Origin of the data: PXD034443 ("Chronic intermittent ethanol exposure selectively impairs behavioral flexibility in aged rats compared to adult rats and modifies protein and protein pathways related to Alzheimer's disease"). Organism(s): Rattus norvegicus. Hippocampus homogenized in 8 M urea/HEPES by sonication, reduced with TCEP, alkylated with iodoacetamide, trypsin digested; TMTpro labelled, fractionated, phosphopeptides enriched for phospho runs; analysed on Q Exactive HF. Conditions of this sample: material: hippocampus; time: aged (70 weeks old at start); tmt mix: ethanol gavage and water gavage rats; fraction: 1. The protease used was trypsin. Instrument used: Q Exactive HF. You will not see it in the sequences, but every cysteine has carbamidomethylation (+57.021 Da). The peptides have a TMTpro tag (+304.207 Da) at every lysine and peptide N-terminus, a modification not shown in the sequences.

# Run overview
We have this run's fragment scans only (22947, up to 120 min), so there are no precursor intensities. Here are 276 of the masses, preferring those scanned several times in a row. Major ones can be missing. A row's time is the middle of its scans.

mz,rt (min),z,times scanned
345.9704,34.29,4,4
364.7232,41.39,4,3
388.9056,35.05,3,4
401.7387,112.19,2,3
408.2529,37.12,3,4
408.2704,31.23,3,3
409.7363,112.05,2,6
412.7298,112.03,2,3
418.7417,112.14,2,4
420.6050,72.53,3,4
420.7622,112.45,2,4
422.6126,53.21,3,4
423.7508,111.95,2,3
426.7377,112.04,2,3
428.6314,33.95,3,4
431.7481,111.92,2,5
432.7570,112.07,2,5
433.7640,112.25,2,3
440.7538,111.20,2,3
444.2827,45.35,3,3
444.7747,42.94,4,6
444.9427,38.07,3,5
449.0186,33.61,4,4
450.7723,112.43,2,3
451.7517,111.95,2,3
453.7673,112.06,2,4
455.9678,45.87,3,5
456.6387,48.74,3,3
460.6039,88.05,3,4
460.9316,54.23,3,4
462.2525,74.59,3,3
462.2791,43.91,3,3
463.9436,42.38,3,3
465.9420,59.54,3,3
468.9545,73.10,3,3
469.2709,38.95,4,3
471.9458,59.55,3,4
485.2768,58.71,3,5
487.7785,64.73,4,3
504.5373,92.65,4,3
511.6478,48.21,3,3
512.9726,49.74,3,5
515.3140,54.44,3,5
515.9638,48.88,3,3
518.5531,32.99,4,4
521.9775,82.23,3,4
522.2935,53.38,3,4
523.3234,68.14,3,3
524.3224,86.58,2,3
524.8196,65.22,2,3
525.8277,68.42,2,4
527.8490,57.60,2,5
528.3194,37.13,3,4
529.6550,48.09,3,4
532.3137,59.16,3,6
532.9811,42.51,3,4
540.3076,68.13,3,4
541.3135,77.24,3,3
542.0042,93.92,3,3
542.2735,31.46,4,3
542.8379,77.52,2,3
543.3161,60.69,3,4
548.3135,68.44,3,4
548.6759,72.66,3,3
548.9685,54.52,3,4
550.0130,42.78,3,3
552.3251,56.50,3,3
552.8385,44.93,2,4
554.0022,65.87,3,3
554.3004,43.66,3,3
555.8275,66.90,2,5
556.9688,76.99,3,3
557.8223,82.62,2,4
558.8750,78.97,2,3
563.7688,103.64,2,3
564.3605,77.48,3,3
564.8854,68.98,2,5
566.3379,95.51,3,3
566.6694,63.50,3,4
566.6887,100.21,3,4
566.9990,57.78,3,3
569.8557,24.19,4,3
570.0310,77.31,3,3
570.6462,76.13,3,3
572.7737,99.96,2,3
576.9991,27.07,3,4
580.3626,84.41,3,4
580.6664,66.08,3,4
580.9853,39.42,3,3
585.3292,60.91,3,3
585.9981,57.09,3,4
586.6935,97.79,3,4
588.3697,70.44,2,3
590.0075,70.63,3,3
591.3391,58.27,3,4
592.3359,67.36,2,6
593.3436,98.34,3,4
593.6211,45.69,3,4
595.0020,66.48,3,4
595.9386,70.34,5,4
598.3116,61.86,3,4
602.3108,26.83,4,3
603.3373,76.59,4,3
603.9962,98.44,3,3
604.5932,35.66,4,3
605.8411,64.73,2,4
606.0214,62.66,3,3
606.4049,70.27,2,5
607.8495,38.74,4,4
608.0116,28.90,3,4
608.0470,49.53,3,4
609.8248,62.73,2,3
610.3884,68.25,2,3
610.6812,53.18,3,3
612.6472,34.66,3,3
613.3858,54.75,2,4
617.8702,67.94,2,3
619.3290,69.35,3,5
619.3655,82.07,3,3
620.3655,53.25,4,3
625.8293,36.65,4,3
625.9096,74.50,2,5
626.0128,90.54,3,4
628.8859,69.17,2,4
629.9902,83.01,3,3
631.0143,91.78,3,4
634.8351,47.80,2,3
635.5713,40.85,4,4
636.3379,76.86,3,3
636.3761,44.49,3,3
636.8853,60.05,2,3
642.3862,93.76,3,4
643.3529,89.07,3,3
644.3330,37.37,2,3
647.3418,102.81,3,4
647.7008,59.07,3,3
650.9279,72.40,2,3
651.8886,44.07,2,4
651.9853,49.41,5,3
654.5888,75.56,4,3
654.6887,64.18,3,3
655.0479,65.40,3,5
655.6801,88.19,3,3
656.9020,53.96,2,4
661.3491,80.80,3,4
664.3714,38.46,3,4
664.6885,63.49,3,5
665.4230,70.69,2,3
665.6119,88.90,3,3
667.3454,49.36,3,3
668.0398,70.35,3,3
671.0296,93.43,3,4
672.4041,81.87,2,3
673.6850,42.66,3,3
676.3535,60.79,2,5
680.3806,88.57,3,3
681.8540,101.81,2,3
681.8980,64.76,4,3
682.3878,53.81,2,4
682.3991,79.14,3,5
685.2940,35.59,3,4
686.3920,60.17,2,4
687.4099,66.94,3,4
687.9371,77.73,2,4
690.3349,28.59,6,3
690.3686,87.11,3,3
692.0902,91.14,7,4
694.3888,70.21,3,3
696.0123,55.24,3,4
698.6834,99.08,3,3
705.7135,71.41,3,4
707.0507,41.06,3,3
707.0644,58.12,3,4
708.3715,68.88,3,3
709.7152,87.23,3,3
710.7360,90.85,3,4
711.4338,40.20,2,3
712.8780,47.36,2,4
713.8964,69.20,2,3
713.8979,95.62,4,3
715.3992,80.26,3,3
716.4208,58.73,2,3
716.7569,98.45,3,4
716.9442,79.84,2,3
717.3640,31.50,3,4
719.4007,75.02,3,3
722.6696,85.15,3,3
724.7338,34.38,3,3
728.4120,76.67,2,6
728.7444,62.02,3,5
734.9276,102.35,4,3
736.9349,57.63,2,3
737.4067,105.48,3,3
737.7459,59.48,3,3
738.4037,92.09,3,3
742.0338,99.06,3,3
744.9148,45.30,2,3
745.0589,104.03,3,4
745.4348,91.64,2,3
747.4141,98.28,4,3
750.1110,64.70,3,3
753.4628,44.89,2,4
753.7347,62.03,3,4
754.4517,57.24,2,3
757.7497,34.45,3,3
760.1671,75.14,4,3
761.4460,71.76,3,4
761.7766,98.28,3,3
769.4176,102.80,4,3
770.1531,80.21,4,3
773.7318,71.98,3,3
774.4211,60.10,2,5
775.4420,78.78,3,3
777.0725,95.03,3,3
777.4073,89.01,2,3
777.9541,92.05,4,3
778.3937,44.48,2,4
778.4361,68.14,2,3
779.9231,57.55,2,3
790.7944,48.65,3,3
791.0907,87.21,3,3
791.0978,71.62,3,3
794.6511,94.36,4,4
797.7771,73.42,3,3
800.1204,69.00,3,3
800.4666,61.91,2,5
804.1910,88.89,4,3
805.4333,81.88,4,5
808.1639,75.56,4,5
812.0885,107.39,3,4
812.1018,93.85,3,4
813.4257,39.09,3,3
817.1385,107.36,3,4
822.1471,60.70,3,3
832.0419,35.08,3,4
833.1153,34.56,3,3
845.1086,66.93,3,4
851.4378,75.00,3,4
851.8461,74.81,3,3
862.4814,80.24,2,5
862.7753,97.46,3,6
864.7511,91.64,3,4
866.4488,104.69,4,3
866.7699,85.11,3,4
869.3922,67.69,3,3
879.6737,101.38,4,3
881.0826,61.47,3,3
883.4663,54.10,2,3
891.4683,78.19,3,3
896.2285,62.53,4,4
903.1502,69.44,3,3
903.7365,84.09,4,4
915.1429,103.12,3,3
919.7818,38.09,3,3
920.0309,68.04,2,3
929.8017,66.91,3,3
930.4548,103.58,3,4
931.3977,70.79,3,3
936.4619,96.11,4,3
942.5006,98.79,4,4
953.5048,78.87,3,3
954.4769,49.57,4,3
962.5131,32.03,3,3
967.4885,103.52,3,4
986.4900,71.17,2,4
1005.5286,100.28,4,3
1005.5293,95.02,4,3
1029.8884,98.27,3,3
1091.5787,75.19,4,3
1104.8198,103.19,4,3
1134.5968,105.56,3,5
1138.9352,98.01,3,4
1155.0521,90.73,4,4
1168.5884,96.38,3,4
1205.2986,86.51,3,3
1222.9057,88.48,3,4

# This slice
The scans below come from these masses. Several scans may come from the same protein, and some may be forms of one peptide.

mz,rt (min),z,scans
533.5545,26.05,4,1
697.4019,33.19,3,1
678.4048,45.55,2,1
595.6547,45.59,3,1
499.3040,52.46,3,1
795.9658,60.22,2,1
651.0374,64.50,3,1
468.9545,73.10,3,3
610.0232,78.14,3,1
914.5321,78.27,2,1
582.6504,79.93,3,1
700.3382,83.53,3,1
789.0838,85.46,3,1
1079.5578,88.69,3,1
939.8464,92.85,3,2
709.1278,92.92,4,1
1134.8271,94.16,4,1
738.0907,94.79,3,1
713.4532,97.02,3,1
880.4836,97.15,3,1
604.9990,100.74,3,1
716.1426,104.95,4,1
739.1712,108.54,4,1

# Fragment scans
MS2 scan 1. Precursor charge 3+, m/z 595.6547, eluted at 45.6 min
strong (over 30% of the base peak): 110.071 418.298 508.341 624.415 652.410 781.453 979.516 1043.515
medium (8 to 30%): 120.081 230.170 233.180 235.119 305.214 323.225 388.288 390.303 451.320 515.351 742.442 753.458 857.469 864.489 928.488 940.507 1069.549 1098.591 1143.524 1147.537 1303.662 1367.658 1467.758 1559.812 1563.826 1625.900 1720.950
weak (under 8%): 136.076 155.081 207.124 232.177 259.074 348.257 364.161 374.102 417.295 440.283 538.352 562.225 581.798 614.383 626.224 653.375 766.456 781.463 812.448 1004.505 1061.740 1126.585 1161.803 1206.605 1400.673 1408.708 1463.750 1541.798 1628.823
Interpreted peaks:
418.30,b1
652.41,b3
110.07,imm H
781.45,b4
979.52,b6-CH4SO
508.34,y2
1043.52,b6
624.42,a3
742.44,y4
515.35,b2
451.32,y1
857.47,y5
305.21,cleaved tag
940.51,y6-CH4SO
1303.66,y9-CH4SO
1367.66,y9
120.08,imm F
390.30,a1
235.12,internal-PH
928.49,b5
753.46,a4
1069.55,y7-CH4SO
864.49,b5-CH4SO
207.12,internal-PH-CO
626.22,internal-PHEM[Oxidation]D
364.16,internal-PHE
1126.59,b7-CH4SO
1004.51,y6
1206.61,y8-CH4SO
Leading candidate: LPHEM[Oxidation]DFSGK, very high
Source protein: Glycine cleavage system P protein (Gldc, A0A8I6AWV3)

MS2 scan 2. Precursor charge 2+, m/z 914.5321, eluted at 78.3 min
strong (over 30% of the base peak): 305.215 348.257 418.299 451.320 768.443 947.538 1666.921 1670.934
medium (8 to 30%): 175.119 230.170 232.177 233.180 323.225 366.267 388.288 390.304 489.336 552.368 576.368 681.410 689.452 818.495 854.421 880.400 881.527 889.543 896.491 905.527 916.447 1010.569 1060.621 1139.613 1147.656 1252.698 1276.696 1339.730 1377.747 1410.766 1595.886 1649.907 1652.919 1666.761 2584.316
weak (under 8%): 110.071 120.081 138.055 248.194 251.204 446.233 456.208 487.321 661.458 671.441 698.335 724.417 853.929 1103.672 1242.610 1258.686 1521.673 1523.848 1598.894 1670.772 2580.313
Interpreted peaks:
418.30,b1
947.54,b6
451.32,y1
768.44,y4
305.22,cleaved tag
1060.62,b7
818.50,b5
1410.77,y10
552.37,y2
1139.61,y7
576.37,b3
489.34,b2
390.30,a1
689.45,b4
1010.57,y6
881.53,y5
1339.73,y9
905.53,prec-H2O++
681.41,y3
1147.66,b8
1276.70,b9
1377.75,b10
1252.70,y8
1258.69,b9-H2O
671.44,b4-H2O
661.46,a4
Leading candidate: LASIEELSETK, very high
Source protein: Sacsin (Sacs, D4A1D3)

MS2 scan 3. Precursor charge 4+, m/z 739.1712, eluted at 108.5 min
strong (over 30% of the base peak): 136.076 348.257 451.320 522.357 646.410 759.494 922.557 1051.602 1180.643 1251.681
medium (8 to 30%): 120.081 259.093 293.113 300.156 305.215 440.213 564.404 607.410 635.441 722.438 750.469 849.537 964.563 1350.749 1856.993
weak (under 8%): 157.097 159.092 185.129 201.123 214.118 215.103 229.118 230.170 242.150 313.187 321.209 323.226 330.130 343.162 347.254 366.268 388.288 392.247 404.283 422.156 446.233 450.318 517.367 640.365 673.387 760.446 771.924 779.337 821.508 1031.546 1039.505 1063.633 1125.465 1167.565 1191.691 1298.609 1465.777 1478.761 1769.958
Interpreted peaks:
759.49,b4
451.32,y1
522.36,y2
922.56,b5
646.41,b3
136.08,imm Y
1251.68,b8
1051.60,b6
1180.64,b7
750.47,y4
635.44,y3
964.56,y6
259.09,internal-EE
293.11,internal-YE
1350.75,b9
300.16,internal-EAV
305.22,cleaved tag
849.54,y5
242.15,internal-LQ
1063.63,y7
404.28,b1
1465.78,b10
229.12,internal-DL
201.12,internal-DL-CO
517.37,b2
313.19,internal-ALQ
422.16,internal-YEE
215.10,internal-VD
343.16,internal-QVD
185.13,internal-LA
330.13,internal-EEA
1191.69,y8
Leading candidate: VLELYEEAVDLALQVDVDLAK, very high
Source protein: Vacuolar protein sorting-associated protein 18 homolog (Vps18, F7F0E9)

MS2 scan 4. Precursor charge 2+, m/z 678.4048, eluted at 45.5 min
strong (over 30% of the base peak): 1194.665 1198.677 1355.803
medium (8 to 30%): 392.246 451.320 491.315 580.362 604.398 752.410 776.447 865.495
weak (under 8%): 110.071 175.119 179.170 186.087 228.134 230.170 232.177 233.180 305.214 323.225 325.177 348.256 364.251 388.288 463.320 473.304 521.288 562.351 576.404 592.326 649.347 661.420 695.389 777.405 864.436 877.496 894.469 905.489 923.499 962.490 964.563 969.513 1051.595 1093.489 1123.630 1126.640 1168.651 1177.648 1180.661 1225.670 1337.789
Interpreted peaks:
1355.80,prec
776.45,b5
752.41,y4
580.36,y2
451.32,y1
865.50,y5
604.40,b3
392.25,b1
491.32,b2
305.21,cleaved tag
905.49,b6
964.56,y6
661.42,b4
695.39,y3
463.32,a2
562.35,y2-H2O
364.25,a1
473.30,b2-H2O
576.40,a3
877.50,a6
Leading candidate: SVLGDEK, very high
Source protein: Citron rho-interacting kinase (Cit, E9PSL7)

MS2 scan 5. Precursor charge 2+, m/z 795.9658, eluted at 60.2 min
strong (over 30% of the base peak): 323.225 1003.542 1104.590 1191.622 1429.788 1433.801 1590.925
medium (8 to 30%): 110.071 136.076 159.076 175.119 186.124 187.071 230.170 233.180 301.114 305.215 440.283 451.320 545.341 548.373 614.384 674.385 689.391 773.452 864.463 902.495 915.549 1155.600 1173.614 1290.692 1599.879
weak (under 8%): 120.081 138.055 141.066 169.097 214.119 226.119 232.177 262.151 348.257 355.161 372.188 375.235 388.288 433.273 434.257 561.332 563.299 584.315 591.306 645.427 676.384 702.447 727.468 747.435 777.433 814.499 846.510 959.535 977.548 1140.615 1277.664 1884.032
Interpreted peaks:
1590.93,prec
451.32,y1
305.22,cleaved tag
614.38,y2
864.46,b5
136.08,imm Y
915.55,y5
676.38,b3
1140.62,b7
563.30,b2
777.43,b4
959.54,b6-H2O
434.26,b1
977.55,b6
814.50,y4
727.47,y3
Leading candidate: EEITSIYK, high
Source protein: GPI inositol-deacylase (Pgap1, Q765A7)

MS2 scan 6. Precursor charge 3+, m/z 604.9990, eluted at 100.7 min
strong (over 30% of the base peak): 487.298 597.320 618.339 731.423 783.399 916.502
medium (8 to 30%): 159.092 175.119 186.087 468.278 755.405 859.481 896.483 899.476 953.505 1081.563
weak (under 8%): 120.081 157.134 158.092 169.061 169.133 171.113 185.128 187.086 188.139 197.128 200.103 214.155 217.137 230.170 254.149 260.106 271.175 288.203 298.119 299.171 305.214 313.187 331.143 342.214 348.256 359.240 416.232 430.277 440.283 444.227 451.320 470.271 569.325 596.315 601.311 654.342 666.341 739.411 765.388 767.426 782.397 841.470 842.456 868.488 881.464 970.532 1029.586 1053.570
Interpreted peaks:
783.40,b3
597.32,b2
618.34,y6
916.50,y9
487.30,y5
731.42,y7
159.09,imm W
755.41,a3
896.48,b4
468.28,b1
953.51,b5
175.12,y1
1081.56,b6
859.48,y8
899.48,y9-NH3
186.09,internal-GQ
271.18,y2-NH3
299.17,internal-IGQ
569.33,a2
430.28,y4
1029.59,y10
359.24,y3
868.49,a4
765.39,b3-H2O
260.11,internal-MGA
440.28,a1
200.10,internal-GAA
842.46,y8-NH3
331.14,internal-MGAA
158.09,y1-NH3
305.21,cleaved tag
1053.57,a6
601.31,y6-NH3
288.20,y2
342.21,y3-NH3
470.27,y5-NH3
171.11,internal-IG
313.19,internal-GAAL
157.13,internal-AL-CO
185.13,internal-AL
Leading candidate: YEWIGQLMGAALR selected as M+1, very high
Source protein: E3 ubiquitin-protein ligase HECTD3 (Hectd3, F1LVZ9)

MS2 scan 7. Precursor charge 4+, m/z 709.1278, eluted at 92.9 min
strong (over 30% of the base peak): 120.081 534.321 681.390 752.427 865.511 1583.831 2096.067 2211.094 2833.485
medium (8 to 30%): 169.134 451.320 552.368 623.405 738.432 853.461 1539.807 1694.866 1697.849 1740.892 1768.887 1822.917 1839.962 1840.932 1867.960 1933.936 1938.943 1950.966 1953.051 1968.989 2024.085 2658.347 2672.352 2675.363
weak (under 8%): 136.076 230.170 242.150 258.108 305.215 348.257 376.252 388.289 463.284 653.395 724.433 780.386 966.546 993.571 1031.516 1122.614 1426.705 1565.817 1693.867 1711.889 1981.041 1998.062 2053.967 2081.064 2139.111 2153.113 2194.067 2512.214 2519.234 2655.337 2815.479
Interpreted peaks: no assignments
Leading candidate: no peptide assigned

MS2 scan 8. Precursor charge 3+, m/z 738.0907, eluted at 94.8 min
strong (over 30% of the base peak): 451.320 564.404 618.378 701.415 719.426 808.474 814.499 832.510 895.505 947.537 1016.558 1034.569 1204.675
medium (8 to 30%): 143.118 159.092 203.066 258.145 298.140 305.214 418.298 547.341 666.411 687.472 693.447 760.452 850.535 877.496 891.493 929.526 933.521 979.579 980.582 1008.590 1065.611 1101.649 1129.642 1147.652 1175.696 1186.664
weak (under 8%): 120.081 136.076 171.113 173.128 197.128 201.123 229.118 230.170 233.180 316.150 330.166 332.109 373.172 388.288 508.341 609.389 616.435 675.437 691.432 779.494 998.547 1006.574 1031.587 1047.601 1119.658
Interpreted peaks:
451.32,y1
719.43,b4
895.51,y5
1034.57,b7
1016.56,b7-H2O
1204.68,b9
947.54,b6
564.40,y2
701.42,b4-H2O
618.38,b3
832.51,b5
808.47,y4
814.50,b5-H2O
693.45,y3
1065.61,y7
1129.64,b8-H2O
547.34,b2
418.30,b1
1147.65,b8
929.53,b6-H2O
298.14,internal-LDS-H2O
143.12,internal-LG-CO
203.07,internal-DS
1008.59,y6
1186.66,b9-H2O
258.15,internal-SLG
305.21,cleaved tag
877.50,y5-H2O
675.44,y3-H2O
332.11,internal-SDE
330.17,internal-TLD
229.12,internal-LD
201.12,internal-SL
1006.57,a7
1119.66,a8
171.11,internal-LG
316.15,internal-LDS
373.17,internal-DSLG
691.43,a4
173.13,internal-SL-CO
1047.60,y7-H2O
Leading candidate: IEATLDSLGISDELK, very high
Source protein: Tyrosine-protein kinase receptor TYRO3 (Tyro3, P55146)

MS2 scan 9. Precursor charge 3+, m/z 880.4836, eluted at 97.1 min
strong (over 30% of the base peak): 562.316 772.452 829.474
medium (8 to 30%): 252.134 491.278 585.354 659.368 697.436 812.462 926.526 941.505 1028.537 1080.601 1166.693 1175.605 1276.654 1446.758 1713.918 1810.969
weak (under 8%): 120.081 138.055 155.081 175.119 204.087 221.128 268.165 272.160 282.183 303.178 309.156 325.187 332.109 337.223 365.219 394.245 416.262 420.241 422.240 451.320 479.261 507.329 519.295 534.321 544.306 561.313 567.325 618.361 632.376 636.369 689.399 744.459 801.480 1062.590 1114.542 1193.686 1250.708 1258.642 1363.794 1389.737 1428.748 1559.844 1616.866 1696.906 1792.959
Interpreted peaks:
829.47,b6
562.32,b3
772.45,b5
697.44,y6
1446.76,y13
1028.54,y9
1276.65,y11
1175.61,y10
1810.97,y17
252.13,internal-GPP
1713.92,y16
812.46,y7
659.37,b4
1080.60,b9
926.53,b7
941.51,y8
491.28,b2
744.46,a5
422.24,internal-PPGIG
309.16,internal-GPPG
1193.69,b10
534.32,a3
1389.74,y12
420.24,b1
365.22,internal-PLGP
175.12,y1
567.33,y5-NH3
268.17,internal-PLG
120.08,imm F
1250.71,b11
519.30,internal-PLGPPG
155.08,internal-GP
1428.75,y13-H2O
1616.87,y15
1792.96,y17-H2O
303.18,y2
1559.84,y14
801.48,a6
1258.64,y11-H2O
332.11,internal-SED
1062.59,b9-H2O
325.19,internal-PGIG
1363.79,b12
416.26,y3
544.31,b3-H2O
272.16,internal-GLT
282.18,internal-APL
Leading candidate: DAAPLGPPGIGLTFSEDIPALQR, very high
Source protein: Leucine zipper putative tumor suppressor 1 (Lzts1, Q8CFC9)

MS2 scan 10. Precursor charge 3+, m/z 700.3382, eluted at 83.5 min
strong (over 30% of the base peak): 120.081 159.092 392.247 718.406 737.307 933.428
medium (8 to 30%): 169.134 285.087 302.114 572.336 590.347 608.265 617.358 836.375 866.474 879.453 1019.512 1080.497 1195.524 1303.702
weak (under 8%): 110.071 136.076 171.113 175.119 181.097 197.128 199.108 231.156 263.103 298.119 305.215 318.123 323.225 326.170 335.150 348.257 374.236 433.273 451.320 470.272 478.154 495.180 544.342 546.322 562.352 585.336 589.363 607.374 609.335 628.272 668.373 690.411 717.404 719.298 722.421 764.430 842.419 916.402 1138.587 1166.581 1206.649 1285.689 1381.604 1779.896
Interpreted peaks:
933.43,y7
718.41,b4
392.25,b1
120.08,imm F
737.31,y5
159.09,imm W
1019.51,b6
836.38,y6
1080.50,y8
572.34,b3-H2O
590.35,b3
608.27,y4
169.13,internal-PV-CO
1195.52,y9
302.11,internal-WD
326.17,internal-PVE
495.18,y3
690.41,a4
197.13,internal-PV
175.12,y1
1166.58,b7
1381.60,y10
916.40,y7-NH3
562.35,a3
478.15,y3-NH3
305.22,cleaved tag
263.10,internal-DF
171.11,internal-PT-CO
318.12,y2-NH3
628.27,internal-PTQWD
335.15,y2
719.30,y5-H2O
199.11,internal-PT
1138.59,a7
181.10,internal-PT-H2O
Leading candidate: SPTQWDFPVELCCR, very high
Source protein: Trafficking protein particle complex subunit 11 (Trappc11, D3ZHI8)

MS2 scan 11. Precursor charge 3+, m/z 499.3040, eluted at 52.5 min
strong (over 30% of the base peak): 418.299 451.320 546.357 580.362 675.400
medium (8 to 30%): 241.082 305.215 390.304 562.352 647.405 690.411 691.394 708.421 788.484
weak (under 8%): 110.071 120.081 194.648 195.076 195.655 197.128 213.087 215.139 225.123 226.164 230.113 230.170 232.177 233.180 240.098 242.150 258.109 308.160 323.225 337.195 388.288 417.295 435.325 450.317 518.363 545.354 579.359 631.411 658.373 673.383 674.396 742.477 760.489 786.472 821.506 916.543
Interpreted peaks:
675.40,b3
546.36,b2
418.30,b1
451.32,y1
580.36,y2
691.39,y3-NH3
708.42,y3
647.41,a3
788.48,b4
690.41,y3-H2O
562.35,y2-H2O
305.22,cleaved tag
390.30,a1
258.11,internal-QE
658.37,b3-NH3
518.36,a2
760.49,a4
242.15,internal-LQ
240.10,internal-QE-H2O
821.51,y4
226.16,y1++
230.11,internal-QE-CO
916.54,b5
Leading candidate: IQELQEK, high
Source protein: Citron rho-interacting kinase (Cit, E9PSL7)

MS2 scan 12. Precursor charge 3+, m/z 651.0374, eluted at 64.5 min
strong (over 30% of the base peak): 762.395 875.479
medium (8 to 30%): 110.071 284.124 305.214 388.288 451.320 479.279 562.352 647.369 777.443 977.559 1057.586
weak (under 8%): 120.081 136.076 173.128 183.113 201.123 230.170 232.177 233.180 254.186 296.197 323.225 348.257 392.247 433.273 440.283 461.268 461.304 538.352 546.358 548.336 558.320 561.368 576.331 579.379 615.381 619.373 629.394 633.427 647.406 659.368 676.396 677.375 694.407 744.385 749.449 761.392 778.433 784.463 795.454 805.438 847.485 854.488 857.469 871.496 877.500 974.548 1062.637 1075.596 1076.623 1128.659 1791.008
Interpreted peaks:
762.40,b5
875.48,b6
451.32,y1
479.28,b2
562.35,y2-NH3
305.21,cleaved tag
977.56,y6
647.37,b4
284.12,internal-PAD
777.44,y4-H2O
1057.59,b8
974.55,b7
201.12,internal-VT
173.13,internal-VT-CO
778.43,y4-NH3
579.38,y2
795.45,y4
461.27,b2-H2O
694.41,y3
392.25,b1
676.40,y3-H2O
183.11,internal-VT[Dehydrated]
548.34,a3
576.33,b3
847.49,a6
296.20,internal-LVT[Dehydrated]
744.39,b5-H2O
677.38,y3-NH3
857.47,b6-H2O
877.50,y5-NH3
558.32,b3-H2O
1076.62,y7
619.37,a4
561.37,y2-H2O
Leading candidate: SSPADLVT[Dehydrated]VTDQK, low; or SSPADLVTVT[Dehydrated]DQK, very low; or SSPADLVTVTD[Dehydrated]QK, very low
Source protein: Inositol monophosphatase 1 (Impa1, P97697)

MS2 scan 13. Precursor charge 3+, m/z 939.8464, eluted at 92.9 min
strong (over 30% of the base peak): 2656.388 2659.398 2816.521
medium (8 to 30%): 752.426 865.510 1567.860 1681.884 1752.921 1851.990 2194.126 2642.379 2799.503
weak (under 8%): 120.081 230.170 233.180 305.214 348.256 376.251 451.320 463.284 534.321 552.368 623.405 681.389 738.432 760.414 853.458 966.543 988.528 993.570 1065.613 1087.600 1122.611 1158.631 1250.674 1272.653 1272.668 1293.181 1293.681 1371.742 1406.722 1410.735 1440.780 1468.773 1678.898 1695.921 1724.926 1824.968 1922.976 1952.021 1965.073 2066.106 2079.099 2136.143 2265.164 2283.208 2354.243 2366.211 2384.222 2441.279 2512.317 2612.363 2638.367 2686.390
Interpreted peaks: no assignments
Leading candidate: no reliable match

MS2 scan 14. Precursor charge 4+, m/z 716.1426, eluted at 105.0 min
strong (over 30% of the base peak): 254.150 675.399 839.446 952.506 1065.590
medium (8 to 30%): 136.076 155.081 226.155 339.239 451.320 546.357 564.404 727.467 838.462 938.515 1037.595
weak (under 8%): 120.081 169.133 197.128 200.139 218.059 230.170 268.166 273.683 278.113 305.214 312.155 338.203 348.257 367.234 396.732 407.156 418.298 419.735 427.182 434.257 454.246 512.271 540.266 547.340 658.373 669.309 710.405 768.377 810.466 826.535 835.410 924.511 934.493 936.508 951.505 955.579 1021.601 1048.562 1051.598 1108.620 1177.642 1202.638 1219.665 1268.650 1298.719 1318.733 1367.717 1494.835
Interpreted peaks:
839.45,b4
136.08,imm Y
938.52,b5
451.32,y1
727.47,y3
564.40,y2
710.41,b3
427.18,internal-PVDD
669.31,internal-PVDDLE
1051.60,b6
826.54,y4
547.34,b2
1108.62,b7
955.58,y5
312.16,internal-PVD
305.21,cleaved tag
434.26,b1
1268.65,b8
1494.84,y10
540.27,internal-PVDDL
1367.72,b9
1298.72,y8
Leading candidate: ELYEVLGCVPVDDLEVYLK, very high
Source protein: Sacsin (Sacs, D4A1D3)

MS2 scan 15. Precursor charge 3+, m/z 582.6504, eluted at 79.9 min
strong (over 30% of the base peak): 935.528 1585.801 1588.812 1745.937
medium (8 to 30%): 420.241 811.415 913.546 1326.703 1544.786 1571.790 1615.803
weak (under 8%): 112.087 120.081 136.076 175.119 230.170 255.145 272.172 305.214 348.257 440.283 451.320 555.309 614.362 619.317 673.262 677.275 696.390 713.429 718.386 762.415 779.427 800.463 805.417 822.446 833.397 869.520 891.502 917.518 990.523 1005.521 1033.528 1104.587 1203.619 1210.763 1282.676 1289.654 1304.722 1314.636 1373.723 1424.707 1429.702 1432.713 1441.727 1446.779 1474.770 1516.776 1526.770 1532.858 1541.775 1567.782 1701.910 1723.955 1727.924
Interpreted peaks:
1745.94,prec
1326.70,y12
420.24,b1
913.55,y9
555.31,a2
175.12,y1
255.15,y2-NH3
833.40,b4
272.17,y2
136.08,imm Y
1373.72,b10
614.36,y6
696.39,b3
1203.62,b8
1474.77,b11
800.46,y8
112.09,imm R-NH3
1446.78,a11
305.21,cleaved tag
713.43,y7
Leading candidate: DYIDISVAVATPR with a sodium ion in place of a proton (+21.982 Da); the site is not settled, high
Source protein: Dihydrolipoyllysine-residue succinyltransferase component of 2-oxoglutarate dehydrogenase complex, mitochondrial (Dlst, Q01205)

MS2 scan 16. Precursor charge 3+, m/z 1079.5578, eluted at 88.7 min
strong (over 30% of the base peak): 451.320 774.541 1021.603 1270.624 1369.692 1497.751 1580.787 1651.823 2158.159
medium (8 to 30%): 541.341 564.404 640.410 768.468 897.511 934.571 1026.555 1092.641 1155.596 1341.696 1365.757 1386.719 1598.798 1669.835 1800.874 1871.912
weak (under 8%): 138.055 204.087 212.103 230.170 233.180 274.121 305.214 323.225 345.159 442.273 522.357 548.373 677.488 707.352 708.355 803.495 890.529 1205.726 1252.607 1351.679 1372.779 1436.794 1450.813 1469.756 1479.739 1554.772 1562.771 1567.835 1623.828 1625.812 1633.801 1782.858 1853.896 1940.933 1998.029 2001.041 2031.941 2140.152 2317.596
Interpreted peaks:
1270.62,b8
774.54,y4
1580.79,b11-H2O
1369.69,b9
1651.82,b12-H2O
1497.75,b10
451.32,y1
1021.60,y6
1598.80,b11
1092.64,y7
564.40,y2
934.57,y5
1669.84,b12
1155.60,b7
640.41,b3
1026.56,b6
1800.87,b13
897.51,b5
768.47,b4
1871.91,b14
1341.70,a9
541.34,b2
1365.76,y9
442.27,b1
1205.73,y8
1436.79,y10
1479.74,b10-H2O
677.49,y3
1252.61,b8-H2O
345.16,internal-ACL
1469.76,a10
305.21,cleaved tag
1567.84,y11
1782.86,b13-H2O
2031.94,b15
1853.90,b14-H2O
1351.68,b9-H2O
274.12,internal-CL
Leading candidate: HVVQEEEDVQTAMACLASCPLLK, very high
Source protein: Vacuolar protein sorting-associated protein 18 homolog (Vps18, F7F0E9)

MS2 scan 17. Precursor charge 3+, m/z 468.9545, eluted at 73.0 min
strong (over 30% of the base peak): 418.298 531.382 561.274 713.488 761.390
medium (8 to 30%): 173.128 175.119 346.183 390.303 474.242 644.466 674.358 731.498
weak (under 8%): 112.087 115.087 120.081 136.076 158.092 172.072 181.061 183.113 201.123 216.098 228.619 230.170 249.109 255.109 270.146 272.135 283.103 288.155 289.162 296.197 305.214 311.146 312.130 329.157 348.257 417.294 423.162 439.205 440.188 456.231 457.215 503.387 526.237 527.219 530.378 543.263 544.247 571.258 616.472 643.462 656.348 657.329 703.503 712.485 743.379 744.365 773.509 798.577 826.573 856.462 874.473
Interpreted peaks:
531.38,b2
561.27,y5
418.30,b1
761.39,y7
713.49,b4-H2O
644.47,b3
731.50,b4
674.36,y6
346.18,y3
474.24,y4
173.13,internal-IS-CO
390.30,a1
175.12,y1
457.22,y4-NH3
743.38,y7-H2O
544.25,y5-NH3
201.12,internal-IS
503.39,a2
305.21,cleaved tag
329.16,y3-NH3
216.10,internal-SQ
183.11,internal-IS-H2O
874.47,y8
744.37,y7-NH3
616.47,a3
158.09,y1-NH3
543.26,y5-H2O
272.14,y2-NH3
656.35,y6-H2O
456.23,y4-H2O
112.09,imm R-NH3
703.50,a4
289.16,y2
657.33,y6-NH3
826.57,b5-H2O
288.16,internal-SLS
270.15,internal-SLS-H2O
856.46,y8-H2O
172.07,internal-GN
Leading candidate: LLISLSQGNR, very high
Source protein: Annexin (Anxa11, F7FLB7)

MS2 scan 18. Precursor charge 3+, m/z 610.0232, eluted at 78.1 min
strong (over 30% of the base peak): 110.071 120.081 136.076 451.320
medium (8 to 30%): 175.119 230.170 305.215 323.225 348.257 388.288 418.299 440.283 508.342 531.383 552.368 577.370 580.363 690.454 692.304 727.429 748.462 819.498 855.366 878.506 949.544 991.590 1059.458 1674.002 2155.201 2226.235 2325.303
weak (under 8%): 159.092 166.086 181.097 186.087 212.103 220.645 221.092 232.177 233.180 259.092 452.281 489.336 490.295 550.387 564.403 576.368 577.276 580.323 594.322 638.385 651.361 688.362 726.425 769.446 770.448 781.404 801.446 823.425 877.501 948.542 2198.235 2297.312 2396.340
Same neutral mass as scan 2, at another charge and at about the same time. The peaks in common include that scan's b1, b2, b3, y1 and y2.
Interpreted peaks:
451.32,y1
305.22,cleaved tag
552.37,y2
418.30,b1
576.37,b3
489.34,b2
Leading candidate: LASIEELSETK, high
Source protein: Sacsin (Sacs, D4A1D3)

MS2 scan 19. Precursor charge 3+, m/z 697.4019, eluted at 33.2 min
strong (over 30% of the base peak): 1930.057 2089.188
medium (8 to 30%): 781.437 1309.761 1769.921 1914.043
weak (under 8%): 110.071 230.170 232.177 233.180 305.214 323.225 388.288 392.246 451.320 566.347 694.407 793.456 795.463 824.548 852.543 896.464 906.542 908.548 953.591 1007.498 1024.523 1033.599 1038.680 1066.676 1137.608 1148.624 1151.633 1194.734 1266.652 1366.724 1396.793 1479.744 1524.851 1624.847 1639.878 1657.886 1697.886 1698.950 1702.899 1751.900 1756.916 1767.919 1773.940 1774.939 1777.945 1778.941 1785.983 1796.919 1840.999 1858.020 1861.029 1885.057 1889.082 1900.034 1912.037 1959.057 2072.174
Interpreted peaks:
1309.76,b6
781.44,y4
451.32,y1
1639.88,b9
953.59,b3
1194.73,b5
896.46,y5
1066.68,b4
305.21,cleaved tag
566.35,y2
1137.61,y7
1024.52,y6
1524.85,b8
694.41,y3
1396.79,b7
1266.65,y8
1698.95,y9
1007.50,y6-NH3
392.25,b1
824.55,b2
1038.68,a4
Leading candidate: SKELQDSQDK, very high
Source protein: Citron rho-interacting kinase (Cit, E9PSL7)

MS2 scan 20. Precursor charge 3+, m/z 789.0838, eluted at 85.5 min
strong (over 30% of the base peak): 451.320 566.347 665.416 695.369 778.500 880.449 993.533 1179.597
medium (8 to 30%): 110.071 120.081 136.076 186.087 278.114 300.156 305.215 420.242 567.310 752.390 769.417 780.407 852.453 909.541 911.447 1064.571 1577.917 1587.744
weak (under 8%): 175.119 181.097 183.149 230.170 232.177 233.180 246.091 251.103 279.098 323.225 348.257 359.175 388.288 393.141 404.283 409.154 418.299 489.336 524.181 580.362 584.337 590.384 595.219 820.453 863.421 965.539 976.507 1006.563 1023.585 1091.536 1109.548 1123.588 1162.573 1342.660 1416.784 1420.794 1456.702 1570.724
Interpreted peaks:
880.45,b5
566.35,y2
665.42,y3
993.53,b6
695.37,b3
451.32,y1
1179.60,b8
778.50,y4
136.08,imm Y
752.39,b4
1064.57,b7
1587.74,b11
567.31,b2
420.24,b1
305.22,cleaved tag
186.09,internal-QG
852.45,a5
278.11,internal-YN
300.16,internal-LAD
120.08,imm F
909.54,y5
1456.70,b10
863.42,b5-NH3
251.10,internal-DY-CO
1023.59,y6
393.14,internal-DYN
965.54,a6
1342.66,b9
976.51,b6-NH3
1570.72,b11-NH3
524.18,internal-DYNM
279.10,internal-DY
409.15,internal-YNM
246.09,internal-NM
1162.57,b8-NH3
1006.56,y6-NH3
359.18,internal-NML
Leading candidate: DFQGQLADYNMLVDK, very high
Source protein: Intraflagellar transport 74 homolog (Chlamydomonas) (Ift74, F7FIM8)

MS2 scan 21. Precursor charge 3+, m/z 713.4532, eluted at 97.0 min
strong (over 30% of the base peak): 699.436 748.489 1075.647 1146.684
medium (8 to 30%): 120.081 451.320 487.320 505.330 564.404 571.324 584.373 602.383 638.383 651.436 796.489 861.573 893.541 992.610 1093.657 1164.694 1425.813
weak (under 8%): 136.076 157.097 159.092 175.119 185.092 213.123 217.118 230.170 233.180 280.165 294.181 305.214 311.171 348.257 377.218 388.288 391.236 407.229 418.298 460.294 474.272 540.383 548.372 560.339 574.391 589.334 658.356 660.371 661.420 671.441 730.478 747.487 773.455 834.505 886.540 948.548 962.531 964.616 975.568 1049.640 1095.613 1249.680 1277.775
Interpreted peaks:
748.49,y4
1075.65,b8-H2O
1146.68,b9-H2O
699.44,b4
893.54,b6
505.33,b2
451.32,y1
992.61,b7
796.49,b5
1093.66,b8
602.38,b3
584.37,b3-H2O
651.44,y3
564.40,y2
487.32,b2-H2O
1164.69,b9
861.57,y5
418.30,b1
305.21,cleaved tag
574.39,a3
185.09,internal-SP
1277.78,b10
964.62,a7
730.48,y4-H2O
589.33,internal-PPPPVT
671.44,a4
391.24,internal-PPPV
157.10,internal-SP-CO
294.18,internal-PPV
Leading candidate: LSPPPPVTALLPSIK, very high
Source protein: E3 ubiquitin-protein ligase CBL-B (Cblb, Q8K4S7)

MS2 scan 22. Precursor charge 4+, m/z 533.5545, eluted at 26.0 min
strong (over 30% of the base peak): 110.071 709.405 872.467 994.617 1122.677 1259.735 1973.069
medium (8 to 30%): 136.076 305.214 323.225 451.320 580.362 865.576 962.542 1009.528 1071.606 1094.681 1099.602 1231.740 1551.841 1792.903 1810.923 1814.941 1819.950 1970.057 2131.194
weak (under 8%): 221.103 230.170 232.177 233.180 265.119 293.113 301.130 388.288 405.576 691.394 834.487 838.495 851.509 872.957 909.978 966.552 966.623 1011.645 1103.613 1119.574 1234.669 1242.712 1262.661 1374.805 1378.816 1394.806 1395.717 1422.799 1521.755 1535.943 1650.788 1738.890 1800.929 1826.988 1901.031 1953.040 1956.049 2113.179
Interpreted peaks:
1122.68,b4
110.07,imm H
994.62,b3
709.41,y3
1259.74,b5
872.47,y4
1231.74,a5
580.36,y2
136.08,imm Y
1094.68,a4
2131.19,prec
451.32,y1
865.58,b2
1009.53,y5
1551.84,b7
305.21,cleaved tag
691.39,y3-H2O
966.62,a3
265.12,internal-YE-CO
1394.81,a6
1119.57,y6-H2O
1242.71,b5-NH3
1422.80,b6
293.11,internal-YE
301.13,internal-HY
Leading candidate: QKEQHYEEK, very high
Source protein: Citron rho-interacting kinase (Cit, E9PSL7)

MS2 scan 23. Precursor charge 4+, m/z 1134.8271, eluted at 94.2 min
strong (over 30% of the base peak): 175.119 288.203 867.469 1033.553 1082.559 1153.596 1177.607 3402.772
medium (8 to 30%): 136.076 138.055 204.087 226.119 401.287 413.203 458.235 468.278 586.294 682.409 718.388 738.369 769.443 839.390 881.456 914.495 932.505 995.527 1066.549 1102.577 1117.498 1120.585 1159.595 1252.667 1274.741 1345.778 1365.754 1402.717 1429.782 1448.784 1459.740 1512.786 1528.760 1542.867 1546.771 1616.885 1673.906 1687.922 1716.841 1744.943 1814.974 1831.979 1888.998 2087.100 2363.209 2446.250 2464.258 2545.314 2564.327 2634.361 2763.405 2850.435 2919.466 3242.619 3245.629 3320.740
Interpreted peaks:
867.47,y8
1153.60,y11
175.12,y1
1082.56,y10
1177.61,b8
1033.55,b6
1120.59,b7
3245.63,y31-NH3
2464.26,y23-NH3
1252.67,y12
932.51,b5
769.44,b4
458.24,y4
1459.74,b11
1102.58,b7-H2O
682.41,b3
1159.60,b8-H2O
1546.77,b12
995.53,y9
1365.75,y13
1512.79,y14
914.50,b5-H2O
1402.72,b10
1448.78,y14-CH4SO
413.20,internal-PLSD
586.29,y5
1528.76,b12-H2O
226.12,internal-PQ
136.08,imm Y
468.28,b1
Leading candidate: YTLSYTSGPQGSPLSDPDIQITGNNIM[Oxidation]LVASQPALQGPER, very high
Source protein: Heparan sulfate proteoglycan 2 (Hspg2, F1LTJ5)

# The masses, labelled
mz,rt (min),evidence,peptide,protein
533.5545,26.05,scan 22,QKEQHYEEK,Cit
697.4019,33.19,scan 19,SKELQDSQDK,Cit
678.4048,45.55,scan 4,SVLGDEK,Cit
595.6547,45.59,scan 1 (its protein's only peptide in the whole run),LPHEM[Oxidation]DFSGK,Gldc (rests on one peptide)
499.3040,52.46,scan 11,IQELQEK,Cit
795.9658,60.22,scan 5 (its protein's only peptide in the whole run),EEITSIYK,Pgap1 (rests on one peptide)
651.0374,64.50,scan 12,SSPADLVT[Dehydrated]VTDQK (site uncertain),Impa1
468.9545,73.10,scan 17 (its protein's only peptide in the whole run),LLISLSQGNR,Anxa11 (rests on one peptide)
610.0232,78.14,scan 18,LASIEELSETK,Sacs
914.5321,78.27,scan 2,LASIEELSETK,Sacs
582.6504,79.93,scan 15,"DYIDISVAVATPR plus a sodium ion in place of a proton (+21.982 Da), site not determined",Dlst
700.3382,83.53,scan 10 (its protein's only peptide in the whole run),SPTQWDFPVELCCR,Trappc11 (rests on one peptide)
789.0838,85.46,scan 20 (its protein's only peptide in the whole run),DFQGQLADYNMLVDK,Ift74 (rests on one peptide)
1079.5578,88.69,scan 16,HVVQEEEDVQTAMACLASCPLLK,Vps18
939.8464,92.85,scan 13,unassigned,-
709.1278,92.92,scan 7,unassigned,-
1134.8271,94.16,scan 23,YTLSYTSGPQGSPLSDPDIQITGNNIM[Oxidation]LVASQPALQGPER,Hspg2
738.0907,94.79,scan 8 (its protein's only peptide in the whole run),IEATLDSLGISDELK,Tyro3 (rests on one peptide)
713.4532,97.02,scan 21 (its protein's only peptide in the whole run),LSPPPPVTALLPSIK,Cblb (rests on one peptide)
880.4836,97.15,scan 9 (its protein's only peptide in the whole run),DAAPLGPPGIGLTFSEDIPALQR,Lzts1 (rests on one peptide)
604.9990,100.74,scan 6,YEWIGQLMGAALR selected as M+1,Hectd3
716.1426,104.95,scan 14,ELYEVLGCVPVDDLEVYLK,Sacs
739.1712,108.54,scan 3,VLELYEEAVDLALQVDVDLAK,Vps18

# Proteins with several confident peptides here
- Scans 2, 14 and 18: 2 peptides of Sacsin (Sacs, D4A1D3). These scans cover residues 3471-3489 and 3514-3524 of its 4590 residues.
- Scans 3 and 16: 2 peptides of Vacuolar protein sorting-associated protein 18 homolog (Vps18, F7F0E9). These scans cover residues 719-739 and 762-784 of its 973 residues.
- Scans 4, 11, 19 and 22: 4 peptides of Citron rho-interacting kinase (Cit, E9PSL7). These scans cover residues 454-463, 637-643, 757-765 and 1089-1095 of its 2055 residues.